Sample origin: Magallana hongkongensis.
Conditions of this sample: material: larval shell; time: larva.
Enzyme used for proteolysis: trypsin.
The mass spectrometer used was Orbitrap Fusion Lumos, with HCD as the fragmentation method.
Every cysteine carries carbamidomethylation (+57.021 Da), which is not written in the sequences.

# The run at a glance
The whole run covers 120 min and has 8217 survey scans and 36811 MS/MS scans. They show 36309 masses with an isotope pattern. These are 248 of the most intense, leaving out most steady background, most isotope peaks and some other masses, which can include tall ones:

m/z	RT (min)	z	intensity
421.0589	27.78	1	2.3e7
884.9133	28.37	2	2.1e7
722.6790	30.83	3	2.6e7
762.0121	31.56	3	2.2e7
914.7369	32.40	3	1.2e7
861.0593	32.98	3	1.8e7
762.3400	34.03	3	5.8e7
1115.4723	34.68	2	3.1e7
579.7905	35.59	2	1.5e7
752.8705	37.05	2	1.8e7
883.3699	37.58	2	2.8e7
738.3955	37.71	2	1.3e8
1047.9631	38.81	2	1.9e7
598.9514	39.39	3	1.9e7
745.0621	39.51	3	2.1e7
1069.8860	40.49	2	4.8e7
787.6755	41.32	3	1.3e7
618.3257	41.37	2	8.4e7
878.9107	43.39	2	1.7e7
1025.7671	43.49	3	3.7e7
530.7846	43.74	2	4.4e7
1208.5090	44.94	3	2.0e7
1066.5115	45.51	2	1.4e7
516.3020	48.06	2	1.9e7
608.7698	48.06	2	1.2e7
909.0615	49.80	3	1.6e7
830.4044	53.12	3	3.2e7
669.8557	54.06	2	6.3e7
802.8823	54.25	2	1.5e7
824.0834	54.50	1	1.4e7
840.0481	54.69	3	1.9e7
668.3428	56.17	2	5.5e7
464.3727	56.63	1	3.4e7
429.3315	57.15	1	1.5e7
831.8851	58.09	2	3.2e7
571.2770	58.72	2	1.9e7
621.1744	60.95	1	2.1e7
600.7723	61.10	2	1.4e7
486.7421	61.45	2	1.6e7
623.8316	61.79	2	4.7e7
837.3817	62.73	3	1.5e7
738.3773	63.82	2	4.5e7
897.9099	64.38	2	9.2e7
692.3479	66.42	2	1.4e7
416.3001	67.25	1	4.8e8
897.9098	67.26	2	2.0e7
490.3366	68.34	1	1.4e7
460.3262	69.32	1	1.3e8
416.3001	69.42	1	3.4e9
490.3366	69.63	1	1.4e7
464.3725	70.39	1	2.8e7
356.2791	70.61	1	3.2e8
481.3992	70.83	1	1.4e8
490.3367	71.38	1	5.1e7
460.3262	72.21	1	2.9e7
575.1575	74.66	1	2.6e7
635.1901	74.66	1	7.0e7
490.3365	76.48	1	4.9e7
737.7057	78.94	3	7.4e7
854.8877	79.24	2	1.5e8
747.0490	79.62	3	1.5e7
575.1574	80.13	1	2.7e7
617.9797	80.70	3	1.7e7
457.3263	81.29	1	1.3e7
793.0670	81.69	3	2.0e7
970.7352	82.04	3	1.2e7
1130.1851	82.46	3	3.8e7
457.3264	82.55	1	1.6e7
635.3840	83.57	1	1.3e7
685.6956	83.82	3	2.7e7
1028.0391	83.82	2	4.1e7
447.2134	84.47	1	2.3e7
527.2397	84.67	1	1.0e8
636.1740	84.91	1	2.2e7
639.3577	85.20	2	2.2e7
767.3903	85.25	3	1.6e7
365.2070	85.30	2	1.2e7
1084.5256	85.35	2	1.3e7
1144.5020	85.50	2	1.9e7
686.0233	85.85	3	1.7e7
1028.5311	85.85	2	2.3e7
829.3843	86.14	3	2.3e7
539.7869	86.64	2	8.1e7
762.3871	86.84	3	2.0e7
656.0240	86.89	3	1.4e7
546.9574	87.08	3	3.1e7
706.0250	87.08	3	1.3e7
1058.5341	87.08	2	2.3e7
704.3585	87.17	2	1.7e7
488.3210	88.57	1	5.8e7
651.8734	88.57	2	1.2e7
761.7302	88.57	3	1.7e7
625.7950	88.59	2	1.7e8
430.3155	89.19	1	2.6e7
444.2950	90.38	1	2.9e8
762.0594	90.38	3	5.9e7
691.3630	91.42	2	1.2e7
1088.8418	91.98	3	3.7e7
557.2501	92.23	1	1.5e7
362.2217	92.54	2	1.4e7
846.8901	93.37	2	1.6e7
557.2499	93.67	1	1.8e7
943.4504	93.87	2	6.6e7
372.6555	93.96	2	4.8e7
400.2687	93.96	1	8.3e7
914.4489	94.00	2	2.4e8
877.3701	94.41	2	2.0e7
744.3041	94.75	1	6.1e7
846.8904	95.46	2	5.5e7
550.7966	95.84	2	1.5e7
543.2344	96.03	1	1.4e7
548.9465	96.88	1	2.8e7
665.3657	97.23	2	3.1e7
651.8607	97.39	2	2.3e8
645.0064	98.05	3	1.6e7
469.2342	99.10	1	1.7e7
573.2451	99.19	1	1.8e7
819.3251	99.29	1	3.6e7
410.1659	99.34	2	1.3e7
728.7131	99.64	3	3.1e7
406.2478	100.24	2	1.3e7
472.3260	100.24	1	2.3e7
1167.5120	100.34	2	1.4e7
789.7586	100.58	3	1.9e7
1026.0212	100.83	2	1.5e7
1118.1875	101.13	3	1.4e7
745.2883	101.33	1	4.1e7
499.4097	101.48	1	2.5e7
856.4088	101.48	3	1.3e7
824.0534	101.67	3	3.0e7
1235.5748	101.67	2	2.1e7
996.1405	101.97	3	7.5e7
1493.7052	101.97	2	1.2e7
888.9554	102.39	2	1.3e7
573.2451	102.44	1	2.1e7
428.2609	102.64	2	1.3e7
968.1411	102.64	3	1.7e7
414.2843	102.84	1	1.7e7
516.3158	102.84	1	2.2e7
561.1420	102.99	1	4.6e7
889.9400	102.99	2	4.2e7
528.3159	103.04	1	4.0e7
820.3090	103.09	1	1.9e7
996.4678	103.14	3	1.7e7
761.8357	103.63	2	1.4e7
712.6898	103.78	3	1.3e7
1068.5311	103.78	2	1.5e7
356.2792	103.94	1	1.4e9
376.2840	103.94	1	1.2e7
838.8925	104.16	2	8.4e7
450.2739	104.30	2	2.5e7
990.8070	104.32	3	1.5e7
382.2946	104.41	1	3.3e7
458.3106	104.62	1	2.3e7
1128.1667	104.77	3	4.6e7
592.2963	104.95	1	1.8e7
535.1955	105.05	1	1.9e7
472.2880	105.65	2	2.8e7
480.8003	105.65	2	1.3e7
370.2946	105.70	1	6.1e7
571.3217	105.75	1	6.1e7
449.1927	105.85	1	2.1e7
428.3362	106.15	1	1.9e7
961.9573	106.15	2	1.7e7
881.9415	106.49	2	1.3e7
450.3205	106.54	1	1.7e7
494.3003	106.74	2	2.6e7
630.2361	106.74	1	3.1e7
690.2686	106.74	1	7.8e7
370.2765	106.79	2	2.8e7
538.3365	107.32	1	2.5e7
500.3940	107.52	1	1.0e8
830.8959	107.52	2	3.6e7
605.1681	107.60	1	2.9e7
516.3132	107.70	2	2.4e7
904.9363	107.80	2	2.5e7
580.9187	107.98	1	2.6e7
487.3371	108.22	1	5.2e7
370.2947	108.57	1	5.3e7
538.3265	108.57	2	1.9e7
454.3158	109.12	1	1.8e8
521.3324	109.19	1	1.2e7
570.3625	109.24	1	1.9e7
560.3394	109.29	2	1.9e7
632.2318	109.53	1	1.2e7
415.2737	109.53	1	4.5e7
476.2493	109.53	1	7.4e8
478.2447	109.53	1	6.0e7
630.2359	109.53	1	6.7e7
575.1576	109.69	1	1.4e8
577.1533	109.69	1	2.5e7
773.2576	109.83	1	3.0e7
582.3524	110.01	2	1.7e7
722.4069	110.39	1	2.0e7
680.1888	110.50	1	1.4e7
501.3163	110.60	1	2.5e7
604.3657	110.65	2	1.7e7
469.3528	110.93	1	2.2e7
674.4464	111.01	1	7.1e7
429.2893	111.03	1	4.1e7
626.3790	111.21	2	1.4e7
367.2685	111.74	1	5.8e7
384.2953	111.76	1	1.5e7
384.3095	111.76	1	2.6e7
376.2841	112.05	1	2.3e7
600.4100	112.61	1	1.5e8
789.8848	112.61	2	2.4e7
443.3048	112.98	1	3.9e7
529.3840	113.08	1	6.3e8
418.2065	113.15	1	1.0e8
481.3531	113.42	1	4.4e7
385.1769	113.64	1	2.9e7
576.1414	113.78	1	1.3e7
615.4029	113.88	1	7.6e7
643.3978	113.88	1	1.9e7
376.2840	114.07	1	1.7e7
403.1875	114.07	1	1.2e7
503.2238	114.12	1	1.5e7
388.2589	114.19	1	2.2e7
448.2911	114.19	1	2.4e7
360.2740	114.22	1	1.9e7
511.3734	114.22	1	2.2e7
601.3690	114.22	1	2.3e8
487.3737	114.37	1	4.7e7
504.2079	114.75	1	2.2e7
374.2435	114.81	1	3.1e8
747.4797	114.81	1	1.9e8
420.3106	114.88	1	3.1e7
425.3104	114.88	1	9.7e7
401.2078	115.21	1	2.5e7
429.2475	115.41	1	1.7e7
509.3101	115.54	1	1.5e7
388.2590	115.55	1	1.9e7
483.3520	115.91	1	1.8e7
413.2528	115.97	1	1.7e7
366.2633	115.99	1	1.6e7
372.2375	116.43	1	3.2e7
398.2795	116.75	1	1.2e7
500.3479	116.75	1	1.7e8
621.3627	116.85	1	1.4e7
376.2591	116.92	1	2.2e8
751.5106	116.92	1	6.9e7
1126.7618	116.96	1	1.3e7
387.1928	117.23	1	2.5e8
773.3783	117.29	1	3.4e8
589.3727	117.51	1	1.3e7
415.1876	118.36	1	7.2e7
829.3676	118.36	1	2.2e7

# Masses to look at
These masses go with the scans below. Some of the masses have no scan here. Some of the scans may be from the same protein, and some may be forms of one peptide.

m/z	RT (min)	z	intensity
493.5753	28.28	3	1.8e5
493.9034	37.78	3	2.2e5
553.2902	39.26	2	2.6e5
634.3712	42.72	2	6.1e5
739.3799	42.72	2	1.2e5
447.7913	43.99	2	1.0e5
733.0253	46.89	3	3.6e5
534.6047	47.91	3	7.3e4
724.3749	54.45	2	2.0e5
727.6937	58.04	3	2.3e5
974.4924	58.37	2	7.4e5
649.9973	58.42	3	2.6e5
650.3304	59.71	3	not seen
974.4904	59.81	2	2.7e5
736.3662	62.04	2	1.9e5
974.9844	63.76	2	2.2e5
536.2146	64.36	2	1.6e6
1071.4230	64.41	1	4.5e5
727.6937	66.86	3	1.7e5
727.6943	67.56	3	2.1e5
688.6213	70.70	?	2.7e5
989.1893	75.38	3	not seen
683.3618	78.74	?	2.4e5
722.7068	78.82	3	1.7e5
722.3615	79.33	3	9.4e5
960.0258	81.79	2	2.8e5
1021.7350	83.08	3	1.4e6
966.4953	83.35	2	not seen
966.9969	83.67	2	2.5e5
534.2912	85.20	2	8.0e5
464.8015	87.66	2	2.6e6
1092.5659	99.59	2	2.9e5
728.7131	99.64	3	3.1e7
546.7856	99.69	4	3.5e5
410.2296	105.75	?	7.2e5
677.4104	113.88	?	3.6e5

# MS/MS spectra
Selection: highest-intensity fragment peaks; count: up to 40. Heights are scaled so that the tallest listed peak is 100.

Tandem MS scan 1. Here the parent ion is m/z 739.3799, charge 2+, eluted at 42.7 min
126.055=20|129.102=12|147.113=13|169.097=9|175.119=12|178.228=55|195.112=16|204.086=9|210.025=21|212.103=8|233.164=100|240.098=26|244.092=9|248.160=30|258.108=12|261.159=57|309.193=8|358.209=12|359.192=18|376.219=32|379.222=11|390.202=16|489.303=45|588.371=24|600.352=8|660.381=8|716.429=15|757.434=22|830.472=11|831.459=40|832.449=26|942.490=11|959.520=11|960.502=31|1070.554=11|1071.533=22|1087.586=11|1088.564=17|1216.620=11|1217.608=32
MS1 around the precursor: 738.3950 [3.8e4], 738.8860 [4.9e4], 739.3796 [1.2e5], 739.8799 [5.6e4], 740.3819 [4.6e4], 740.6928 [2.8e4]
Ion assignments:
  147.113 y1
  248.160 y2
  376.219 y3
  489.303 y4
  588.371 y5
  716.429 y6
  831.459 y7
  960.502 y8
  1088.564 y9
  1217.608 y10
  261.159 b2
  390.202 b3
  129.102 y1-H2O
  358.209 y3-H2O
  359.192 y3-NH3
  942.490 y8-H2O
  1070.554 y9-H2O
  1071.533 y9-NH3
  233.164 a2
  240.098 EQ-H2O internal
  244.092 N(deam)Q internal
  258.108 EQ internal
Peptide call: FLEQQ(deam)N(deam)QVLQTK [fairly confident, 85%] / FLEQ(deam)QN(deam)QVLQTK [doubtful, 5%]
Source protein: Keratin, type II cytoskeletal 1 (KRT1, P04264, Homo sapiens) (or a close relative), a common contaminant

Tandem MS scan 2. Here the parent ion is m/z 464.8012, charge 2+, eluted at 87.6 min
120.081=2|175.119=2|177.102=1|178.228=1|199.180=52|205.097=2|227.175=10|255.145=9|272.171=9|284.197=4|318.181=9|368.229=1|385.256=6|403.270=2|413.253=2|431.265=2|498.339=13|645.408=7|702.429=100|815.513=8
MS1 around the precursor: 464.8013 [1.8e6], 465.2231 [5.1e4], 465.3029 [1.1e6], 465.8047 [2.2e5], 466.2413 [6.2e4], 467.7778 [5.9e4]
Ion assignments:
  175.119 y1
  272.171 y2
  385.256 y3
  498.339 y4
  645.408 y5
  702.429 y6
  815.513 y7
  227.175 b2
  284.197 b3
  431.265 b4
  255.145 y2-NH3
  368.229 y3-NH3
  413.253 b4-H2O
  199.180 a2
  403.270 a4
  177.102 GF-CO internal
  205.097 GF internal
  318.181 IGF internal
  120.081 imm. F
Peptide call: LIGFLIPR [confident, 99%]
Source protein: Uncharacterized protein (A0A8W8NHF0, Magallana gigas)

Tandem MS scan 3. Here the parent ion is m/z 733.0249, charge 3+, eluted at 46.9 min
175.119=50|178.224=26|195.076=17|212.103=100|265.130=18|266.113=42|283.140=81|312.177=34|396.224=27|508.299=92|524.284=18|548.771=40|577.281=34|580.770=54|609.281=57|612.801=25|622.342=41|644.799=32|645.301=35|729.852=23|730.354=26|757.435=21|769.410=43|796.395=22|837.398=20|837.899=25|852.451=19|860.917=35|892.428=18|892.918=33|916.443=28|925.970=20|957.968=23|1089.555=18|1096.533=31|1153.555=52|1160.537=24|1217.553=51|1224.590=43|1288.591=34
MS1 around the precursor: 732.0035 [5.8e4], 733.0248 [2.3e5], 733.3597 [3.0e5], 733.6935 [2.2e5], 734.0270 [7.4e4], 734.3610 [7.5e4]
Ion assignments:
  175.119 y1
  312.177 y2
  508.299 y4
  622.342 y5
  769.410 y6
  916.443 y7
  1160.537 y9
  580.770 y9^2+
  1217.553 y10
  609.281 y10^2+
  1288.591 y11
  644.799 y11^2+
  729.852 y13^2+
  837.398 y15^2+
  957.968 y17^2+
  212.103 b2
  283.140 b3
  396.224 b4
  524.284 b5
  796.395 b8
  852.451 y7-CH4SO
  1096.533 y9-CH4SO
  548.771 y9-CH4SO^2+
  1153.555 y10-CH4SO
  577.281 y10-CH4SO^2+
  1224.590 y11-CH4SO
  612.801 y11-CH4SO^2+
  892.428 y16-H2O^2+
  892.918 y16-NH3^2+
  925.970 y17-CH4SO^2+
  195.076 b2-NH3
  265.130 b3-H2O
  266.113 b3-NH3
  645.301 y11^2+ isotope
  730.354 y13^2+ isotope
  837.899 y15^2+ isotope
Peptide call: NPAIQNTGIAGPM(ox)M(ox)FNPVHR [confident, 99%]
Source protein: Uncharacterized protein (A0A8W8KB27, Magallana gigas)

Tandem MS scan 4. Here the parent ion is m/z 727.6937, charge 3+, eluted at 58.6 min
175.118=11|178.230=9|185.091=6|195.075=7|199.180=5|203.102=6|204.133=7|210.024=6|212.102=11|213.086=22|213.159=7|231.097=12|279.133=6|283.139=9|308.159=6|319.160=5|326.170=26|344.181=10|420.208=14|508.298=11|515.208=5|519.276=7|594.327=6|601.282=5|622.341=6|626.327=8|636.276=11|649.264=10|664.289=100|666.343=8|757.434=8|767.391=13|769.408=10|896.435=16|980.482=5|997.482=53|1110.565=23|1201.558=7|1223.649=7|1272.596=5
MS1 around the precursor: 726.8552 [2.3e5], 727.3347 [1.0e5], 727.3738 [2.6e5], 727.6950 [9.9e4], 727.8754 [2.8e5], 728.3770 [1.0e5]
Ion assignments:
  175.118 y1
  508.298 y4
  622.341 y5
  769.408 y6
  1201.558 y10
  601.282 y10^2+
  1272.596 y11
  212.102 b2
  283.139 b3
  195.075 b2-NH3
Peptide call: NPAIQNTGIAGPM(ox)MFNPVHR [tentative, 50%] / NPAIQNTGIAGPMM(ox)FNPVHR [tentative, 40%]
Source protein: Uncharacterized protein (A0A8W8KB27, Magallana gigas)

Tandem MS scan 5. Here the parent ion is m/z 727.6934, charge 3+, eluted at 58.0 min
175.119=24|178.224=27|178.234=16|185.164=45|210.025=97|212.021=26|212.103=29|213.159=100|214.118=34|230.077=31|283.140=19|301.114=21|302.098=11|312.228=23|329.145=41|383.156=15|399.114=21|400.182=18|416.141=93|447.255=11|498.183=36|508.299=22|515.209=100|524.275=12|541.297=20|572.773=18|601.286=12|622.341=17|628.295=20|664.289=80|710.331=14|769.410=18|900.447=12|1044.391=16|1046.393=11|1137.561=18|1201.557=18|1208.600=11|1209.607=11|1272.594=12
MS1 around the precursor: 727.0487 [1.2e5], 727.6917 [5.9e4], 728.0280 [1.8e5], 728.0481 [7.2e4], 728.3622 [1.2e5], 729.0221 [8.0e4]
Relative to scan 3, the neutral mass is about 15.99 Da lighter. Recurring here: scan 3's b2, b3, y1, y4, y5 and y6. Shifted by that mass, divided by the ion's charge: scan 3's y7 to 900.447, y9^2+ to 572.773, y10 to 1201.557, y10^2+ to 601.286, y11 to 1272.594.
Ion assignments:
  175.119 y1
  508.299 y4
  622.341 y5
  769.410 y6
  900.447 y7
  572.773 y9^2+
  1201.557 y10
  601.286 y10^2+
  1272.594 y11
  212.103 b2
  283.140 b3
  1137.561 y10-CH4SO
  1208.600 y11-CH4SO
  1209.607 y11-CH4SO isotope
Peptide call: NPAIQNTGIAGPM(ox)MFNPVHR [fairly confident, 95%]
Source protein: Uncharacterized protein (A0A8W8KB27, Magallana gigas)

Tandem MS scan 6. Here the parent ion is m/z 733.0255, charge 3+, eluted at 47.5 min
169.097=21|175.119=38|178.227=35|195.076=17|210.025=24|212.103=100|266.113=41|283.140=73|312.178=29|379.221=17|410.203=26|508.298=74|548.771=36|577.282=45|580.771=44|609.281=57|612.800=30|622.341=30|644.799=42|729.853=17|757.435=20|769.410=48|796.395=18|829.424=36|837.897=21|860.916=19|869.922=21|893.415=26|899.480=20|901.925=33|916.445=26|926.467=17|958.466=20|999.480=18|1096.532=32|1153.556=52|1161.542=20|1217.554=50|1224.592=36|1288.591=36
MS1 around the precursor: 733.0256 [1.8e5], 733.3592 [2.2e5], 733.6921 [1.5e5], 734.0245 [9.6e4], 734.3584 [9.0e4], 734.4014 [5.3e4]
The same precursor as scan 3. The peaks in common include scan 3's y6, y7, y9^2+, y10, y10^2+, y11, y11^2+ and y13^2+.
Ion assignments:
  175.119 y1
  312.178 y2
  508.298 y4
  622.341 y5
  769.410 y6
  916.445 y7
  580.771 y9^2+
  1217.554 y10
  609.281 y10^2+
  1288.591 y11
  644.799 y11^2+
  729.853 y13^2+
  212.103 b2
  283.140 b3
  796.395 b8
  999.480 y8-CH4SO
  1096.532 y9-CH4SO
  548.771 y9-CH4SO^2+
  1153.556 y10-CH4SO
  577.282 y10-CH4SO^2+
  1224.592 y11-CH4SO
  612.800 y11-CH4SO^2+
  195.076 b2-NH3
  266.113 b3-NH3
  169.097 PA internal
Peptide call: NPAIQNTGIAGPM(ox)M(ox)FNPVHR [confident, 99%]
Source protein: Uncharacterized protein (A0A8W8KB27, Magallana gigas)

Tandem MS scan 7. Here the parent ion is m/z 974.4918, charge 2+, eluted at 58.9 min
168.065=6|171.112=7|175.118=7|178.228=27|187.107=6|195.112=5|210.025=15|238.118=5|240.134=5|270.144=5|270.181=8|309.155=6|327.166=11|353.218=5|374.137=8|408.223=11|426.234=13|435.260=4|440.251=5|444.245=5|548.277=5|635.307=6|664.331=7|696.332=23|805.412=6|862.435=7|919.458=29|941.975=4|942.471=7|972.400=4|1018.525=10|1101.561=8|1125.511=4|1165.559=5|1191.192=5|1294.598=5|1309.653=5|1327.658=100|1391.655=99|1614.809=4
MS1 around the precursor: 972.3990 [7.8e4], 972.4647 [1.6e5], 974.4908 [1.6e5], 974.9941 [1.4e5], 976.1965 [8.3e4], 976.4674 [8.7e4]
Ion assignments:
  175.118 y1
  548.277 y5
  635.307 y6
  805.412 y8
  862.435 y9
  919.458 y10
  1018.525 y11
  1165.559 y12
  1294.598 y13
  1391.655 y14
  696.332 y14^2+
  171.112 b2
  270.181 b3
  444.245 b5
  1101.561 y12-CH4SO
  1327.658 y14-CH4SO
  664.331 y14-CH4SO^2+
  1614.809 y17-CH4SO
  426.234 b5-H2O
  187.107 VS internal
  374.137 PEM(ox) internal
Peptide call: GIVSSIPEM(ox)VGGGLSSTNAR [confident, 99%]
Source protein: Uncharacterized protein (A0A8W8NHF0, Magallana gigas)

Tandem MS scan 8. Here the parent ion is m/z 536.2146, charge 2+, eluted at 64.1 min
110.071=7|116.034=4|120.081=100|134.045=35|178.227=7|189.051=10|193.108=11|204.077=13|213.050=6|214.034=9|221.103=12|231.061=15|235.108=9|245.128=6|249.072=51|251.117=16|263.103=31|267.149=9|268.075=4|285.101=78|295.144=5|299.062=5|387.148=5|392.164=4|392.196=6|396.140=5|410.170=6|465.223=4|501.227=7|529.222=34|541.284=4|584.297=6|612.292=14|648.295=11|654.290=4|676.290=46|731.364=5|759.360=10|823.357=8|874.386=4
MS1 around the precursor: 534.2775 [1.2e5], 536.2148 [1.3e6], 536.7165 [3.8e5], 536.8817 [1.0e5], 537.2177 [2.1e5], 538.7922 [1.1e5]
Ion assignments:
  134.045 y1
  249.072 y2
  396.140 y3
  285.101 b2
  529.222 b4
  676.290 b5
  823.357 b6
  116.034 y1-H2O
  231.061 y2-H2O
  221.103 b2-CH4SO
  465.223 b4-CH4SO
  612.292 b5-CH4SO
  759.360 b6-CH4SO
  874.386 b7-CH4SO
  501.227 a4
  648.295 a5
  235.108 FD-CO internal
  245.128 PF internal
  263.103 FD internal
  267.149 FF-CO internal
  295.144 FF internal
  392.164 M(ox)PF internal
  392.196 PFF internal
  410.170 FFD internal
  654.290 PFFFD internal
  110.071 imm. H
  120.081 imm. F
Peptide call: HM(ox)PFFFDD [confident, 98%]
Source protein: Uncharacterized protein (A0A8W8KB27, Magallana gigas)

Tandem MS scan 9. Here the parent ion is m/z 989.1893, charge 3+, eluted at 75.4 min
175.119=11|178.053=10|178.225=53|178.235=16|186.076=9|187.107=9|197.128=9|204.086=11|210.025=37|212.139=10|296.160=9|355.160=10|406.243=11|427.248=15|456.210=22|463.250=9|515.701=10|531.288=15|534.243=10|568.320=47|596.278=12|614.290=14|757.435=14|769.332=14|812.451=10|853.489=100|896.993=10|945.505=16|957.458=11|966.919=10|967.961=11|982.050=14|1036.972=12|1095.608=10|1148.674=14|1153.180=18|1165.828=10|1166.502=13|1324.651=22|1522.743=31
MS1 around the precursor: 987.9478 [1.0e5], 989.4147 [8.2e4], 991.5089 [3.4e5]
Ion assignments:
  175.119 y1
  531.288 y5
  853.489 y8
  427.248 y8^2+
  1148.674 y11
  896.993 y19^2+
  982.050 y21^2+
  1095.608 y23^2+
  1324.651 b15-NH3
Peptide call: SSNSGGGNINIGLGIGVGSSSPVVPPKPASTR with an M+2 precursor [tentative, 60%]
Source protein: Uncharacterized protein (A0A8W8NHF0, Magallana gigas), if the peptide is right

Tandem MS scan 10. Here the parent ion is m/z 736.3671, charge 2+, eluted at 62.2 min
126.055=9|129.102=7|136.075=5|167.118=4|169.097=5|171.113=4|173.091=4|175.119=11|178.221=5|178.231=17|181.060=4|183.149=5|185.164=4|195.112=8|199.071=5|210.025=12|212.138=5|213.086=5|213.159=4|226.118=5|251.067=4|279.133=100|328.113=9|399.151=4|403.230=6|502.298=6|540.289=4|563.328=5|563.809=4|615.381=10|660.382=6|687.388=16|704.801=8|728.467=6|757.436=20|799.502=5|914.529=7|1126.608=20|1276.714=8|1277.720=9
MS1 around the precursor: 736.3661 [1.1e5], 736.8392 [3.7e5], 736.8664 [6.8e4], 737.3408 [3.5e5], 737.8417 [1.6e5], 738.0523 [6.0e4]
Ion assignments:
  175.119 y1
  403.230 y3
  502.298 y4
  615.381 y5
  728.467 y6
  799.502 y7
  914.529 y8
  1126.608 y10
  563.809 y10^2+
  199.071 b2-H2O
  328.113 b3-H2O
  399.151 PDDA internal
Peptide call: ESEPDDAILVIDR [confident, 99%]
Source protein: Uncharacterized protein (A0A8W8M1B2, Magallana gigas)

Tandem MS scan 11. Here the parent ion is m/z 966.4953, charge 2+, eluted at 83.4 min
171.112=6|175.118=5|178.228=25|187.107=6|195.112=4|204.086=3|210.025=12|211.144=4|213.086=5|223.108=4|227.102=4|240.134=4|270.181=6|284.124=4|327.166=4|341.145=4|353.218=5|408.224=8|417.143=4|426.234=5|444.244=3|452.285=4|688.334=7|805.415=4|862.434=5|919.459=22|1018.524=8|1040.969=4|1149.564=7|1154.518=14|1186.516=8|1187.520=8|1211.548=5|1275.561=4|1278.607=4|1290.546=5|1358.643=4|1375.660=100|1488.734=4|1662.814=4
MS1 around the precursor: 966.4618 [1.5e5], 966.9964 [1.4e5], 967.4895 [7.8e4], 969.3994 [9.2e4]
Compared with scan 7, this peptide measures about 15.99 Da lighter. Recurring here: scan 7's b2, b3, b5, y1, y8, y9, y10 and y11. Shifted by that mass, divided by the ion's charge: scan 7's y12 to 1149.564, y13 to 1278.607, y14 to 1375.660, y14^2+ to 688.334.
Ion assignments:
  175.118 y1
  805.415 y8
  862.434 y9
  919.459 y10
  1018.524 y11
  1149.564 y12
  1278.607 y13
  1375.660 y14
  688.334 y14^2+
  1488.734 y15
  1662.814 y17
  171.112 b2
  270.181 b3
  444.244 b5
  1358.643 y14-NH3
  426.234 b5-H2O
  187.107 VS internal
  211.144 IP internal
  227.102 PE internal
Peptide call: GIVSSIPEMVGGGLSSTNAR [confident, 99%]
Source protein: Uncharacterized protein (A0A8W8NHF0, Magallana gigas)

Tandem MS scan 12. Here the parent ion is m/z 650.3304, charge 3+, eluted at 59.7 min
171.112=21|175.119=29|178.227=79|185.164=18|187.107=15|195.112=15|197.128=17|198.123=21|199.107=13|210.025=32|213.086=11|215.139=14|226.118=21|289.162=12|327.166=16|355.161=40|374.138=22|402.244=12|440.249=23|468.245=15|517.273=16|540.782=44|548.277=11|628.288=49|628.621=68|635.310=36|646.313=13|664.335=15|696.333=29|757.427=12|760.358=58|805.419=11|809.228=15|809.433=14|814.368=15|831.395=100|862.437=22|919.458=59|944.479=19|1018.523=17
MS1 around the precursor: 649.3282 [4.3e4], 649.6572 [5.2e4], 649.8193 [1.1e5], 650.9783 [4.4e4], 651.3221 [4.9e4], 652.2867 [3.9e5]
Ion assignments:
  175.119 y1
  548.277 y5
  635.310 y6
  805.419 y8
  862.437 y9
  919.458 y10
  1018.523 y11
  696.333 y14^2+
  171.112 b2
  664.335 y14-CH4SO^2+
  831.395 y17-NH3^2+
  374.138 PEM(ox) internal
Peptide call: GIVSSIPEM(ox)VGGGLSSTNAR with an M+1 precursor [fairly confident, 90%]
Source protein: Uncharacterized protein (A0A8W8NHF0, Magallana gigas)

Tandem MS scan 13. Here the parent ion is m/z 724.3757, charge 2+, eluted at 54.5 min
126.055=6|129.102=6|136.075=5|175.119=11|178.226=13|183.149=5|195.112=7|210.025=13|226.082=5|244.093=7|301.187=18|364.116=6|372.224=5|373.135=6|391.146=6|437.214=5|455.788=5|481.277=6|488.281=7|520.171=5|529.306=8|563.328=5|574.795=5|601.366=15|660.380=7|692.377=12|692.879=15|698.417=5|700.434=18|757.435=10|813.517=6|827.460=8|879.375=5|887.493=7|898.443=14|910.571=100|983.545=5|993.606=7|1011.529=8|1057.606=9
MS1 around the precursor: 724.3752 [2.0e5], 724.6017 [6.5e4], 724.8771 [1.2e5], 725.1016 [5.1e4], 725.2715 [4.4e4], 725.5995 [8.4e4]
Ion assignments:
  175.119 y1
  488.281 y4
  601.366 y5
  700.434 y6
  813.517 y7
  910.571 y8
  455.788 y8^2+
  1057.606 y9
  529.306 y9^2+
  391.146 b4
  993.606 y9-CH4SO
  244.093 b3-H2O
  373.135 b4-H2O
  520.171 b5-H2O
  692.377 p-CH4SO^2+
  364.116 SEM(ox) internal
  692.879 p-CH4SO^2+ isotope
Peptide call: SSSEM(ox)PIVLEAIR [confident, 99%]
Source protein: Uncharacterized protein (A0A8W8M1B2, Magallana gigas)

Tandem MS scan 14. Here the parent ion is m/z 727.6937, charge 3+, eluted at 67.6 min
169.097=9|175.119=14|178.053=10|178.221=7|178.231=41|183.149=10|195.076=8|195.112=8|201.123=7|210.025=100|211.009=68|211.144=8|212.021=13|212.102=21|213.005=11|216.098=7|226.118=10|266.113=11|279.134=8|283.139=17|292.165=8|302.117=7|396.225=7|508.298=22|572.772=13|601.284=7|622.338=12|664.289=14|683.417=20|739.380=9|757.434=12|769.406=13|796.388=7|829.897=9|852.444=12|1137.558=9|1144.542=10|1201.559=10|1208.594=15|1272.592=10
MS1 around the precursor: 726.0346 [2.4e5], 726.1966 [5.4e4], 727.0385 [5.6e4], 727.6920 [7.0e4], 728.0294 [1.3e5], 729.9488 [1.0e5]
Same precursor as scan 5, but 10 min later. A modification may sit on another residue here, which would move the fragments between the two sites. The peaks in common include scan 5's y1, y4, y5, y6, y9^2+, y10, y10^2+ and y11.
Ion assignments:
  175.119 y1
  508.298 y4
  622.338 y5
  769.406 y6
  1144.542 y9
  572.772 y9^2+
  1201.559 y10
  601.284 y10^2+
  1272.592 y11
  212.102 b2
  283.139 b3
  396.225 b4
  739.380 b7
  796.388 b8
  852.444 y7-CH4SO
  1137.558 y10-CH4SO
  1208.594 y11-CH4SO
  195.076 b2-NH3
  266.113 b3-NH3
  226.118 AGP internal
Peptide call: NPAIQNTGIAGPMM(ox)FNPVHR [tentative, 50%] / NPAIQNTGIAGPM(ox)MFNPVHR [tentative, 45%]
Source protein: Uncharacterized protein (A0A8W8KB27, Magallana gigas)

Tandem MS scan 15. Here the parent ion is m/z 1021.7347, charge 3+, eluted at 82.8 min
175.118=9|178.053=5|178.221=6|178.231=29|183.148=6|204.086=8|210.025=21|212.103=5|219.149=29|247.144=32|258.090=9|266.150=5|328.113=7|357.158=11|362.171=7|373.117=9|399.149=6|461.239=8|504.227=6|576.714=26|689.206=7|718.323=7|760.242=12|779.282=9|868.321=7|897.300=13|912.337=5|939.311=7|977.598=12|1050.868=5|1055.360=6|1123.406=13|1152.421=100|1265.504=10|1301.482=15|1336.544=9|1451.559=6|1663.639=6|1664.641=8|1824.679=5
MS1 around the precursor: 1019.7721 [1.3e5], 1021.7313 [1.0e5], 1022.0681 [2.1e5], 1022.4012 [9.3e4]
Ion assignments: -
Peptide call: not identified

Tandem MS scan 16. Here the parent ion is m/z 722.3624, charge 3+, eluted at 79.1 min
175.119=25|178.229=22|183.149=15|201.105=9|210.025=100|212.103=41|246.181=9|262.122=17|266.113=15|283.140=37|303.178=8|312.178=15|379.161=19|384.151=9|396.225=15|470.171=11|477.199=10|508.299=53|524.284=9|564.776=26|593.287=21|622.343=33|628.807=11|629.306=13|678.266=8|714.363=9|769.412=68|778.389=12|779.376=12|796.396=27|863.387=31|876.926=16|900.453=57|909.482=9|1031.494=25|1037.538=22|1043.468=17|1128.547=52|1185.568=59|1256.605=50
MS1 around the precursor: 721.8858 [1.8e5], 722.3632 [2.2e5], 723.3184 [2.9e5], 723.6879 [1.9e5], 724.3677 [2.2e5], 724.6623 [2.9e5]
Against scan 5, this peptide measures about 15.99 Da lighter. Recurring here: that scan's b2, b3, y1, y4, y5, y6 and y7. Moved by the same mass, divided by the ion's charge: scan 5's y9^2+ to 564.776, y10 to 1185.568, y10^2+ to 593.287, y11 to 1256.605.
Ion assignments:
  175.119 y1
  312.178 y2
  508.299 y4
  622.343 y5
  769.412 y6
  900.453 y7
  1031.494 y8
  1128.547 y9
  564.776 y9^2+
  1185.568 y10
  593.287 y10^2+
  1256.605 y11
  628.807 y11^2+
  212.103 b2
  283.140 b3
  396.225 b4
  524.284 b5
  796.396 b8
  909.482 b9
  1037.538 b11
  876.926 y16-NH3^2+
  266.113 b3-NH3
  778.389 b8-H2O
  779.376 b8-NH3
  262.122 FN internal
  629.306 y11^2+ isotope
Peptide call: NPAIQNTGIAGPMMFNPVHR [fairly confident, 95%]
Source protein: Uncharacterized protein (A0A8W8KB27, Magallana gigas)

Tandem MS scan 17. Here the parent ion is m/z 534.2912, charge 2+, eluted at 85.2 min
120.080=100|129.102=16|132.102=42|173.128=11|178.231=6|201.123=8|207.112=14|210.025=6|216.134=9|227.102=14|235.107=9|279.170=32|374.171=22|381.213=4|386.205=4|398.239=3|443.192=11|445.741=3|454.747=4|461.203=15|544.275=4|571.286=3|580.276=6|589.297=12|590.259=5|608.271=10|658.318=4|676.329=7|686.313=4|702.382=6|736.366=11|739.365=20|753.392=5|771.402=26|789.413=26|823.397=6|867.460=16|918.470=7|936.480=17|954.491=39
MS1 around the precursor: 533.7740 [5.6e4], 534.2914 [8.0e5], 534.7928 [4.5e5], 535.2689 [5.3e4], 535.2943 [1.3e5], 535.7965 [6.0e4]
Ion assignments:
  132.102 y1
  279.170 y2
  739.365 y6
  867.460 y7
  954.491 y8
  201.123 b2
  702.382 b6
  789.413 b7
  936.480 b8
  771.402 b7-H2O
  386.205 b7-H2O^2+
  918.470 b8-H2O
  173.128 a2
  207.112 FS-CO internal
  216.134 SK internal
  227.102 PE internal
  235.107 FS internal
  374.171 PEF internal
  461.203 PEFS internal
  608.271 PEFSF internal
  120.080 imm. F
Peptide call: ISKPEFSFL [confident, 99%]
Source protein: Uncharacterized protein (A0A8W8KB27, Magallana gigas)

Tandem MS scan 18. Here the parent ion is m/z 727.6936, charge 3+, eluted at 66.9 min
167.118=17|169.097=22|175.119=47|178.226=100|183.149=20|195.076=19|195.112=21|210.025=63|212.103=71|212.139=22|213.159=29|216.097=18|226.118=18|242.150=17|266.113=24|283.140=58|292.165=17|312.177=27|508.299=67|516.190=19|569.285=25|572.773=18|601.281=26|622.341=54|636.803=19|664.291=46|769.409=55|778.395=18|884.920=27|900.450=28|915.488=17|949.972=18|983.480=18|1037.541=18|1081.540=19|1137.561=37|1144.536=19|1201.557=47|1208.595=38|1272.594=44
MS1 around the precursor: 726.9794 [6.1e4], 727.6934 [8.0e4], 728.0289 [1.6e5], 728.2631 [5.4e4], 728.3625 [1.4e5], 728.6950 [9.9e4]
The same precursor as scan 5, but 9 min later. Shared peaks include scan 5's y4, y5, y6, y7, y9^2+, y10, y10^2+ and y11.
Ion assignments:
  175.119 y1
  312.177 y2
  508.299 y4
  622.341 y5
  769.409 y6
  900.450 y7
  1144.536 y9
  572.773 y9^2+
  1201.557 y10
  601.281 y10^2+
  1272.594 y11
  636.803 y11^2+
  949.972 y17^2+
  212.103 b2
  283.140 b3
  1037.541 b11
  983.480 y8-CH4SO
  1137.561 y10-CH4SO
  569.285 y10-CH4SO^2+
  1208.595 y11-CH4SO
  884.920 y16-NH3^2+
  195.076 b2-NH3
  266.113 b3-NH3
  169.097 PA internal
  216.097 NT internal
  226.118 AGP internal
  242.150 IQ internal
Peptide call: NPAIQNTGIAGPM(ox)MFNPVHR [fairly confident, 95%]
Source protein: Uncharacterized protein (A0A8W8KB27, Magallana gigas)

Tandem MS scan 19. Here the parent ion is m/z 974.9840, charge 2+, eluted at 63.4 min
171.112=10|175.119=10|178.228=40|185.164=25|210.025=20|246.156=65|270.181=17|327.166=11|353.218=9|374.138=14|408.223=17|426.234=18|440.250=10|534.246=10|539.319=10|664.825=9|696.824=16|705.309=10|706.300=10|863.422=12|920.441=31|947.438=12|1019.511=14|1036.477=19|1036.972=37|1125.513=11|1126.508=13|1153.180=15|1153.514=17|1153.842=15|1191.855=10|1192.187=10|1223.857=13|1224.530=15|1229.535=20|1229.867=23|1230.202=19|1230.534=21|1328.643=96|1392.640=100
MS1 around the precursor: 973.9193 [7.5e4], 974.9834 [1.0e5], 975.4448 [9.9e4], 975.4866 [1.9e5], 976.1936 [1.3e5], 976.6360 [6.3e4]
Against scan 7, the neutral mass is about 0.98 Da heavier. Shared peaks include scan 7's b2, b3 and y1. Moved by the same mass, divided by the ion's charge: scan 7's y9 to 863.422, y10 to 920.441, y11 to 1019.511, y14 to 1392.640, y14^2+ to 696.824.
Ion assignments:
  175.119 y1
  246.156 y2
  863.422 y9
  920.441 y10
  1019.511 y11
  1392.640 y14
  696.824 y14^2+
  171.112 b2
  270.181 b3
  1328.643 y14-CH4SO
  664.825 y14-CH4SO^2+
  426.234 b5-H2O
  539.319 b6-H2O
  374.138 PEM(ox) internal
Peptide call: GIVSSIPEM(ox)VGGGLSSTN(deam)AR [fairly confident, 90%]
Source protein: Uncharacterized protein (A0A8W8NHF0, Magallana gigas)

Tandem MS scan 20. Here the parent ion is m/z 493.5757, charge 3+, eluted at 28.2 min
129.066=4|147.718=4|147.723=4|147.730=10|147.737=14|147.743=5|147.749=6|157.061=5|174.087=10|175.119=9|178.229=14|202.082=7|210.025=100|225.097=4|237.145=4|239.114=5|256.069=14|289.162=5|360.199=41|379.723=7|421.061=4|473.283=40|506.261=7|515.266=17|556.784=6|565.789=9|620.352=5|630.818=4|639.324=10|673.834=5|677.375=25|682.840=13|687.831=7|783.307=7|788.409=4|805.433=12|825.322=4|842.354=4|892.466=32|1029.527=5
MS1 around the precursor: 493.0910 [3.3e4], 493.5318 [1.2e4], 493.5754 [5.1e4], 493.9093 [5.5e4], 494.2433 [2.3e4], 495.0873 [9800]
Ion assignments:
  175.119 y1
  289.162 y2
  360.199 y3
  473.283 y4
  237.145 y4^2+
  620.352 y5
  677.375 y6
  805.433 y7
  892.466 y8
  1029.527 y9
  515.266 y9^2+
  565.789 y10^2+
  639.324 y11^2+
  682.840 y12^2+
  202.082 b2
  788.409 y7-NH3
  506.261 y9-H2O^2+
  556.784 y10-H2O^2+
  673.834 y12-H2O^2+
  174.087 a2
  225.097 HS internal
  239.114 TH internal
Peptide call: NSFTHSQGFLANR [confident, 99%]
Source protein: Uncharacterized protein (A0A8W8KB27, Magallana gigas)

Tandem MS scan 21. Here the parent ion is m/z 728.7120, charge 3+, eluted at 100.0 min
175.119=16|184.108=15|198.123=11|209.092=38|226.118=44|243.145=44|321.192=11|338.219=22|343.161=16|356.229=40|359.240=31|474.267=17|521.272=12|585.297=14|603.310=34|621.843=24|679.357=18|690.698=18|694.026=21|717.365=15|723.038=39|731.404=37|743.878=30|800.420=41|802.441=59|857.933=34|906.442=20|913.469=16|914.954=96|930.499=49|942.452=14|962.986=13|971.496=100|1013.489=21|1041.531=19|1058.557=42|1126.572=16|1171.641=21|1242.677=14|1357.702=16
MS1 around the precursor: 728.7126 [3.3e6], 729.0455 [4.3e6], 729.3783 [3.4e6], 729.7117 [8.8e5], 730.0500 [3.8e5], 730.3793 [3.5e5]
Ion assignments:
  175.119 y1
  359.240 y3
  474.267 y4
  603.310 y5
  731.404 y6
  802.441 y7
  930.499 y8
  1058.557 y9
  1171.641 y10
  1242.677 y11
  621.843 y11^2+
  1357.702 y12
  679.357 y12^2+
  743.878 y13^2+
  800.420 y14^2+
  857.933 y15^2+
  914.954 y16^2+
  971.496 y17^2+
  690.698 y18^3+
  243.145 b2
  356.229 b3
  585.297 b5
  942.452 b8
  1013.489 b9
  1126.572 b10
  913.469 y8-NH3
  1041.531 y9-NH3
  521.272 y9-NH3^2+
  906.442 y16-NH3^2+
  962.986 y17-NH3^2+
  226.118 b2-NH3
  338.219 b3-H2O
  723.038 p-NH3^3+
  343.161 LND internal
Peptide call: NKLNDLEDALQQAKEDLAR [confident, 99%]
Source protein: Keratin, type II cytoskeletal 1 (KRT1, P04264, Homo sapiens) (or a close relative), a common contaminant

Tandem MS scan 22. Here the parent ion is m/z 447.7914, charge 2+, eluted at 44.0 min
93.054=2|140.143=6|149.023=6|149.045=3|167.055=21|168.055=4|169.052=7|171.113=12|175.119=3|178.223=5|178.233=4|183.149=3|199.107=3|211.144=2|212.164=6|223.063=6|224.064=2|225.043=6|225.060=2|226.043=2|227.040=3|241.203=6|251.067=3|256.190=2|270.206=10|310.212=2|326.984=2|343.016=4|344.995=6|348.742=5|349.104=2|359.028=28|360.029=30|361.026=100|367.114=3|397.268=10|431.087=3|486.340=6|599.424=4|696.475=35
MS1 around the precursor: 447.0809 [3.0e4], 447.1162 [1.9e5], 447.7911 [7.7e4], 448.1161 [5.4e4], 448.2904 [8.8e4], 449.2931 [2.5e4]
Ion assignments:
  175.119 y1
  486.340 y4
  599.424 y5
  696.475 y6
  348.742 y6^2+
  397.268 y7^2+
  199.107 b2
  171.113 a2
  310.212 PIV internal
Peptide call: TPPIVVLR [confident, 98%]
Source protein: Uncharacterized protein (A0A8W8NHF0, Magallana gigas)

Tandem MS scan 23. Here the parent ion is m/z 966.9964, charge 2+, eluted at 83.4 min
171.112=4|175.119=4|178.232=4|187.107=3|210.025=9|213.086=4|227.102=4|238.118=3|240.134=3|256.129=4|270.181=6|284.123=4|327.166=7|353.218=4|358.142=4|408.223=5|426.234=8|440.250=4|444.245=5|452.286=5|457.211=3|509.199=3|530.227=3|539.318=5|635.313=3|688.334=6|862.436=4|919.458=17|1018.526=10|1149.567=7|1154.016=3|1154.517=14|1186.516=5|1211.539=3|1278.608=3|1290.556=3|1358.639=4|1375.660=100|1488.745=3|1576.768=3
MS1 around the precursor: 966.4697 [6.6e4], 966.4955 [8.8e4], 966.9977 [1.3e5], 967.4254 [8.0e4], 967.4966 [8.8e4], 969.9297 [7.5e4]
Ion assignments:
  175.119 y1
  635.313 y6
  862.436 y9
  919.458 y10
  1018.526 y11
  1149.567 y12
  1278.608 y13
  1375.660 y14
  688.334 y14^2+
  1488.745 y15
  171.112 b2
  270.181 b3
  444.245 b5
  1358.639 y14-NH3
  426.234 b5-H2O
  539.318 b6-H2O
  187.107 VS internal
  227.102 PE internal
  358.142 PEM internal
  457.211 PEMV internal
Peptide call: GIVSSIPEMVGGGLSSTNAR with an M+1 precursor [confident, 99%]
Source protein: Uncharacterized protein (A0A8W8NHF0, Magallana gigas)

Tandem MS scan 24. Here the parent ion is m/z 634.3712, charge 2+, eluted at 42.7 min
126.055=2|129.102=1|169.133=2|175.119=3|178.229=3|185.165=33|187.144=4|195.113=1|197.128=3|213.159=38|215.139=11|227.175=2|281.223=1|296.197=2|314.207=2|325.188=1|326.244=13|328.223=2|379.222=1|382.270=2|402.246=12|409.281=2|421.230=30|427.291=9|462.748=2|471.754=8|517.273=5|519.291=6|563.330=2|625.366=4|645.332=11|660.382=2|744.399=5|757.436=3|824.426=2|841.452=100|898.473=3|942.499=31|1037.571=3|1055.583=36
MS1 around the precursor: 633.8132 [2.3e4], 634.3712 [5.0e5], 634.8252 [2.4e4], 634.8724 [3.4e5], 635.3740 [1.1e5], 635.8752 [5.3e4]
Ion assignments:
  175.119 y1
  402.246 y4
  517.273 y5
  645.332 y6
  744.399 y7
  841.452 y8
  421.230 y8^2+
  942.499 y9
  471.754 y9^2+
  1055.583 y10
  213.159 b2
  326.244 b3
  427.291 b4
  824.426 y8-NH3
  462.748 y9-H2O^2+
  1037.571 y10-H2O
  519.291 y10-H2O^2+
  409.281 b4-H2O
  185.165 a2
  625.366 p-H2O^2+
  169.133 PV-CO internal
  187.144 LT-CO internal
  197.128 PV internal
  215.139 LT internal
  227.175 IL internal
  325.188 PVQ internal
  328.223 ILT internal
Peptide call: VILTPVQDGAVR [confident, 99%]
Source protein: Uncharacterized protein (A0A8W8NHF0, Magallana gigas)

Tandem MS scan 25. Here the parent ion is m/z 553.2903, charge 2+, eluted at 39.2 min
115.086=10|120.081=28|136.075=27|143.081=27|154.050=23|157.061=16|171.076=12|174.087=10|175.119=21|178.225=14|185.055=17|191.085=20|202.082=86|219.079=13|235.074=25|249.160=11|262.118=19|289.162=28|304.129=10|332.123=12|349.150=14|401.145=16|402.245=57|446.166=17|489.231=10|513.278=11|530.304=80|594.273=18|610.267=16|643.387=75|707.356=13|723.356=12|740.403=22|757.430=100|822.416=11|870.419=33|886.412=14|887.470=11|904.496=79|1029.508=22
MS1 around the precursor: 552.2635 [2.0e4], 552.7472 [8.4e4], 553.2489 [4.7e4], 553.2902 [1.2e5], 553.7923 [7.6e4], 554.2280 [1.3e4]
Ion assignments:
  175.119 y1
  289.162 y2
  402.245 y3
  530.304 y4
  643.387 y5
  757.430 y6
  904.496 y7
  202.082 b2
  349.150 b3
  513.278 y4-NH3
  740.403 y6-NH3
  887.470 y7-NH3
  185.055 b2-NH3
  332.123 b3-NH3
  446.166 b4-NH3
  174.087 a2
  262.118 NF internal
  120.081 imm. F
Peptide call: SNFNLQLNR [confident, 99%]
Source protein: Uncharacterized protein (A0A8W8NHF0, Magallana gigas)

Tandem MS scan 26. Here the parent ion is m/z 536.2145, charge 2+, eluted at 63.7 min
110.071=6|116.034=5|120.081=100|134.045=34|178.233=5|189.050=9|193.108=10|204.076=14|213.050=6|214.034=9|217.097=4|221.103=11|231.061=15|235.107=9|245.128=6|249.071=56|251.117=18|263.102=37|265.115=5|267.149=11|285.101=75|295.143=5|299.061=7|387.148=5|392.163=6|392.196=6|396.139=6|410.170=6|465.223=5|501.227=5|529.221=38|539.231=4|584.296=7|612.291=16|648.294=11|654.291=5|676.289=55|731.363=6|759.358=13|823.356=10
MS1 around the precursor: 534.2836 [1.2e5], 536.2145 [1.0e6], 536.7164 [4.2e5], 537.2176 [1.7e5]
The same precursor as scan 8 and at about the same time. Recurring here: that scan's b2, b4, b5, b6, y1, y2 and y3.
Ion assignments:
  134.045 y1
  249.071 y2
  396.139 y3
  285.101 b2
  529.221 b4
  265.115 b4^2+
  676.289 b5
  823.356 b6
  116.034 y1-H2O
  231.061 y2-H2O
  221.103 b2-CH4SO
  465.223 b4-CH4SO
  612.291 b5-CH4SO
  759.358 b6-CH4SO
  501.227 a4
  648.294 a5
  235.107 FD-CO internal
  245.128 PF internal
  263.102 FD internal
  267.149 FF-CO internal
  295.143 FF internal
  392.163 M(ox)PF internal
  392.196 PFF internal
  410.170 FFD internal
  539.231 M(ox)PFF internal
  654.291 PFFFD internal
  110.071 imm. H
  120.081 imm. F
Peptide call: HM(ox)PFFFDD [confident, 98%]
Source protein: Uncharacterized protein (A0A8W8KB27, Magallana gigas)

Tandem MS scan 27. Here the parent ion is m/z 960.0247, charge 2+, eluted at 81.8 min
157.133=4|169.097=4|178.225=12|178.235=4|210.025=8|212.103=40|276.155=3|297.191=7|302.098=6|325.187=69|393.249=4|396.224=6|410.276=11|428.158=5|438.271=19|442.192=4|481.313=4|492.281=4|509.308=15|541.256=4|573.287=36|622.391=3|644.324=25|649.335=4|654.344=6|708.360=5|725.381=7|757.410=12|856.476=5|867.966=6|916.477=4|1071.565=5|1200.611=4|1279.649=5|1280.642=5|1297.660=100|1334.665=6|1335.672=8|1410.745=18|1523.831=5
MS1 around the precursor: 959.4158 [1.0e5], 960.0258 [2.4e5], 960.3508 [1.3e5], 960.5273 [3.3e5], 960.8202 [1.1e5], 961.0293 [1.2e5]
Ion assignments:
  276.155 y2
  573.287 y5
  644.324 y6
  757.410 y7
  856.476 y8
  1071.565 y10
  1200.611 y11
  1297.660 y12
  649.335 y12^2+
  1410.745 y13
  1523.831 y14
  867.966 y16^2+
  396.224 b4
  509.308 b5
  622.391 b6
  1279.649 y12-H2O
  1280.642 y12-NH3
  492.281 b5-NH3
  157.133 a2
  481.313 a5
  169.097 AP internal
  212.103 PN internal
  325.187 IPN internal
  438.271 IPNI internal
  442.192 PENT internal
  654.344 PENTVI internal
Peptide call: AIPNILPENTVIAPAEEK [confident, 99%]
Source protein: Uncharacterized protein (A0A8W8KB27, Magallana gigas)

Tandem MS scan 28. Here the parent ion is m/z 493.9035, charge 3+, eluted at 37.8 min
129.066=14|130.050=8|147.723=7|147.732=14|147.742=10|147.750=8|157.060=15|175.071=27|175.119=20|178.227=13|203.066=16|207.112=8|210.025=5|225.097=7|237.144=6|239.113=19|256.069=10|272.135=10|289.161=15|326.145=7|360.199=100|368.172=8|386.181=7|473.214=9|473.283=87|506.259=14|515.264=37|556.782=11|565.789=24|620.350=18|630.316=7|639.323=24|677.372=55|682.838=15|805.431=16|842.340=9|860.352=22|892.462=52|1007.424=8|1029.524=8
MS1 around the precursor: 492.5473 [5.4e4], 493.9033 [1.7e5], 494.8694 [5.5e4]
Compared with scan 20, this peptide measures about 0.98 Da heavier. The peaks in common include scan 20's y6, y7, y8, y9, y9^2+, y10^2+, y11^2+ and y12^2+. Moved by the same mass: scan 20's b2 to 203.066.
Ion assignments:
  175.119 y1
  289.161 y2
  360.199 y3
  473.283 y4
  237.144 y4^2+
  620.350 y5
  677.372 y6
  805.431 y7
  892.462 y8
  1029.524 y9
  515.264 y9^2+
  565.789 y10^2+
  639.323 y11^2+
  682.838 y12^2+
  203.066 b2
  860.352 b8
  1007.424 b9
  272.135 y2-NH3
  506.259 y9-H2O^2+
  556.782 y10-H2O^2+
  630.316 y11-H2O^2+
  842.340 b8-H2O
  175.071 a2
  225.097 HS internal
  239.113 TH internal
  326.145 THS internal
  368.172 FTH-H2O internal
  386.181 FTH internal
  473.214 SFTH internal
Peptide call: N(deam)SFTHSQGFLANR [confident, 99%]
Source protein: Uncharacterized protein (A0A8W8KB27, Magallana gigas)

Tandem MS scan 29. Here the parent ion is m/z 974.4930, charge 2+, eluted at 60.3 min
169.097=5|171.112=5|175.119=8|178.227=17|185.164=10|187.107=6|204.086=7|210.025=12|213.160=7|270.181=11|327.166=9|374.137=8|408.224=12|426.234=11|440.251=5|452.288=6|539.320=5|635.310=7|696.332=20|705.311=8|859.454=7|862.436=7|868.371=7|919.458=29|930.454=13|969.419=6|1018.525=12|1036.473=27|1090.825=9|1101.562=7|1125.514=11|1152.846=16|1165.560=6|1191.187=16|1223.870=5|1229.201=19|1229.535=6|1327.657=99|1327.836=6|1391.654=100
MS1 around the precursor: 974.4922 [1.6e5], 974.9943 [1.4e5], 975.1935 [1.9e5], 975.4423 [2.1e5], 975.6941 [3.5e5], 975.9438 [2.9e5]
Same precursor as scan 7. The peaks in common include scan 7's y1, y6, y9, y10, y11, y12, y14 and y14^2+.
Ion assignments:
  175.119 y1
  635.310 y6
  862.436 y9
  919.458 y10
  1018.525 y11
  1165.560 y12
  1391.654 y14
  696.332 y14^2+
  171.112 b2
  270.181 b3
  930.454 b9
  1101.562 y12-CH4SO
  1327.657 y14-CH4SO
  426.234 b5-H2O
  539.320 b6-H2O
  169.097 VS-H2O internal
  185.164 IV-CO internal
  187.107 VS internal
  213.160 IV internal
  374.137 PEM(ox) internal
Peptide call: GIVSSIPEM(ox)VGGGLSSTNAR [fairly confident, 90%]
Source protein: Uncharacterized protein (A0A8W8NHF0, Magallana gigas)

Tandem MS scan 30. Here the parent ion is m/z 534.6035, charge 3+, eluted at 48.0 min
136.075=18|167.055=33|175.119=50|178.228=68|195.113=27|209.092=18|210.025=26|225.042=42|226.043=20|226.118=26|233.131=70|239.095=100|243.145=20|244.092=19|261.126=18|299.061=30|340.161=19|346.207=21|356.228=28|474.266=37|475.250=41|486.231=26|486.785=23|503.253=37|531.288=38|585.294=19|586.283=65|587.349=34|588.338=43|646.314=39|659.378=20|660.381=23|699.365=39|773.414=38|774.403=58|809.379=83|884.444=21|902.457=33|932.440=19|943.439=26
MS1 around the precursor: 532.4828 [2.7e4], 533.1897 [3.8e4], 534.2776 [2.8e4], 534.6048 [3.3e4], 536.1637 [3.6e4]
Ion assignments:
  346.207 y3
  475.250 y4
  588.338 y5
  659.378 y6
  774.403 y7
  243.145 b2
  356.228 b3
  586.283 b5
  699.365 b6
  943.439 b8
  226.118 b2-NH3
Peptide call: NKLN(deam)DLEDALQ(deam)QAK [leaning, 70%] / NKLN(deam)DLEDALQQAK with an M+1 precursor [doubtful, 20%]
Source protein: Keratin, type II cytoskeletal 1 (KRT1, P04264, Homo sapiens) (or a close relative), a common contaminant

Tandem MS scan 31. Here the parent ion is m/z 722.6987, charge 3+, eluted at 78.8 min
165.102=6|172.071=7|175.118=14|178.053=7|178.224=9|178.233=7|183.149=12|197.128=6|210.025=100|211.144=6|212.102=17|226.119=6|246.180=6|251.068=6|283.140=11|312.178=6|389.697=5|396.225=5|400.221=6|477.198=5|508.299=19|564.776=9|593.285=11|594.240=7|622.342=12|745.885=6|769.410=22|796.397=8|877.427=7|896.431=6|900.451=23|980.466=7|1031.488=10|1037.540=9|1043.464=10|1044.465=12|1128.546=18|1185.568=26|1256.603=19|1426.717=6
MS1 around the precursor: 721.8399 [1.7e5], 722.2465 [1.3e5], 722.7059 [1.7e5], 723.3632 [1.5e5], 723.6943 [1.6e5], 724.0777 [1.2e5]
Ion assignments:
  175.118 y1
  312.178 y2
  508.299 y4
  622.342 y5
  769.410 y6
  900.451 y7
  1031.488 y8
  1128.546 y9
  564.776 y9^2+
  1185.568 y10
  593.285 y10^2+
  1256.603 y11
  1426.717 y13
  212.102 b2
  283.140 b3
  396.225 b4
  796.397 b8
  1037.540 b11
  197.128 PV internal
  226.119 AGP internal
Peptide call: NPAIQNTGIAGPMMFNPVHR with an M+1 precursor [confident, 99%]
Source protein: Uncharacterized protein (A0A8W8KB27, Magallana gigas)

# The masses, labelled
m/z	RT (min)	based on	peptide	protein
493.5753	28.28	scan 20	NSFTHSQGFLANR	Uncharacterized protein (A0A8W8KB27)
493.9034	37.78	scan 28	N(deam)SFTHSQGFLANR	Uncharacterized protein (A0A8W8KB27)
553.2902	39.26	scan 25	SNFNLQLNR	Uncharacterized protein (A0A8W8NHF0)
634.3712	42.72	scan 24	VILTPVQDGAVR	Uncharacterized protein (A0A8W8NHF0)
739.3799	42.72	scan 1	FLEQQ(deam)N(deam)QVLQTK (site uncertain)	KRT1 of Homo sapiens (or a close relative), a contaminant
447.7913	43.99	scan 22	TPPIVVLR	Uncharacterized protein (A0A8W8NHF0)
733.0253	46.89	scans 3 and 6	NPAIQNTGIAGPM(ox)M(ox)FNPVHR	Uncharacterized protein (A0A8W8KB27)
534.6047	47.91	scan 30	NKLN(deam)DLEDALQ(deam)QAK (uncertain)	KRT1 of Homo sapiens (or a close relative), a contaminant
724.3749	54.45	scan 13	SSSEM(ox)PIVLEAIR	Uncharacterized protein (A0A8W8M1B2)
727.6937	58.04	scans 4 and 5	NPAIQNTGIAGPM(ox)MFNPVHR	Uncharacterized protein (A0A8W8KB27)
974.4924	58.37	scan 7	GIVSSIPEM(ox)VGGGLSSTNAR	Uncharacterized protein (A0A8W8NHF0)
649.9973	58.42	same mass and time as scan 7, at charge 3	GIVSSIPEM(ox)VGGGLSSTNAR	Uncharacterized protein (A0A8W8NHF0)
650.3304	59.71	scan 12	GIVSSIPEM(ox)VGGGLSSTNAR with an M+1 precursor	Uncharacterized protein (A0A8W8NHF0)
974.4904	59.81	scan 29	GIVSSIPEM(ox)VGGGLSSTNAR	Uncharacterized protein (A0A8W8NHF0)
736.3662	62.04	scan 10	ESEPDDAILVIDR	Uncharacterized protein (A0A8W8M1B2)
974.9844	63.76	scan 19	GIVSSIPEM(ox)VGGGLSSTN(deam)AR	Uncharacterized protein (A0A8W8NHF0)
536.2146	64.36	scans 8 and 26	HM(ox)PFFFDD	Uncharacterized protein (A0A8W8KB27)
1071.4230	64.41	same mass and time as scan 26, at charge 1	HM(ox)PFFFDD	Uncharacterized protein (A0A8W8KB27)
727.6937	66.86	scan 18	NPAIQNTGIAGPM(ox)MFNPVHR	Uncharacterized protein (A0A8W8KB27)
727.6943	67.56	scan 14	NPAIQNTGIAGPMM(ox)FNPVHR (site uncertain)	Uncharacterized protein (A0A8W8KB27)
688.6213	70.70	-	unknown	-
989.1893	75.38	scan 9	SSNSGGGNINIGLGIGVGSSSPVVPPKPASTR with an M+2 precursor (uncertain)	Uncharacterized protein (A0A8W8NHF0), if the peptide is right
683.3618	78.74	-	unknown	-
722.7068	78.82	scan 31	NPAIQNTGIAGPMMFNPVHR with an M+1 precursor	Uncharacterized protein (A0A8W8KB27)
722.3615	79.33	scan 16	NPAIQNTGIAGPMMFNPVHR	Uncharacterized protein (A0A8W8KB27)
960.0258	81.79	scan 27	AIPNILPENTVIAPAEEK	Uncharacterized protein (A0A8W8KB27)
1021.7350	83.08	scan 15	unknown	-
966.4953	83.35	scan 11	GIVSSIPEMVGGGLSSTNAR	Uncharacterized protein (A0A8W8NHF0)
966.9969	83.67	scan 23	GIVSSIPEMVGGGLSSTNAR with an M+1 precursor	Uncharacterized protein (A0A8W8NHF0)
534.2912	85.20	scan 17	ISKPEFSFL	Uncharacterized protein (A0A8W8KB27)
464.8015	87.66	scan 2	LIGFLIPR	Uncharacterized protein (A0A8W8NHF0)
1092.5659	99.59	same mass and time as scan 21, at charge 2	NKLNDLEDALQQAKEDLAR	KRT1 of Homo sapiens (or a close relative), a contaminant
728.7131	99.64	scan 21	NKLNDLEDALQQAKEDLAR	KRT1 of Homo sapiens (or a close relative), a contaminant
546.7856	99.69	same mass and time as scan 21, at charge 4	NKLNDLEDALQQAKEDLAR	KRT1 of Homo sapiens (or a close relative), a contaminant
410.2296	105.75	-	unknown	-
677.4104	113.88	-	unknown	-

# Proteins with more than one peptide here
- Scans 1, 21 and 30: 3 peptides of Keratin, type II cytoskeletal 1 (KRT1, P04264, Homo sapiens), a common contaminant. These scans cover residues 200-211 and 442-460 of its 644 residues.
- Scans 2, 7, 11, 12, 19, 22, 23, 24, 25 and 29: 5 peptides of Uncharacterized protein (A0A8W8NHF0, Magallana gigas). These scans cover residues 90-101, 118-125, 188-195, 1328-1347 and 1359-1367 of its 1509 residues. Scan 9 may belong here too.
- Scans 3, 4, 5, 6, 8, 14, 16, 17, 18, 20, 26, 27, 28 and 31: 5 peptides of Uncharacterized protein (A0A8W8KB27, Magallana gigas). These scans cover residues 53-65, 140-148, 181-200, 247-264 and 488-495 of its 495 residues.
- Scans 10 and 13: 2 peptides of Uncharacterized protein (A0A8W8M1B2, Magallana gigas). These scans cover residues 811-823 and 1548-1560 of its 2831 residues.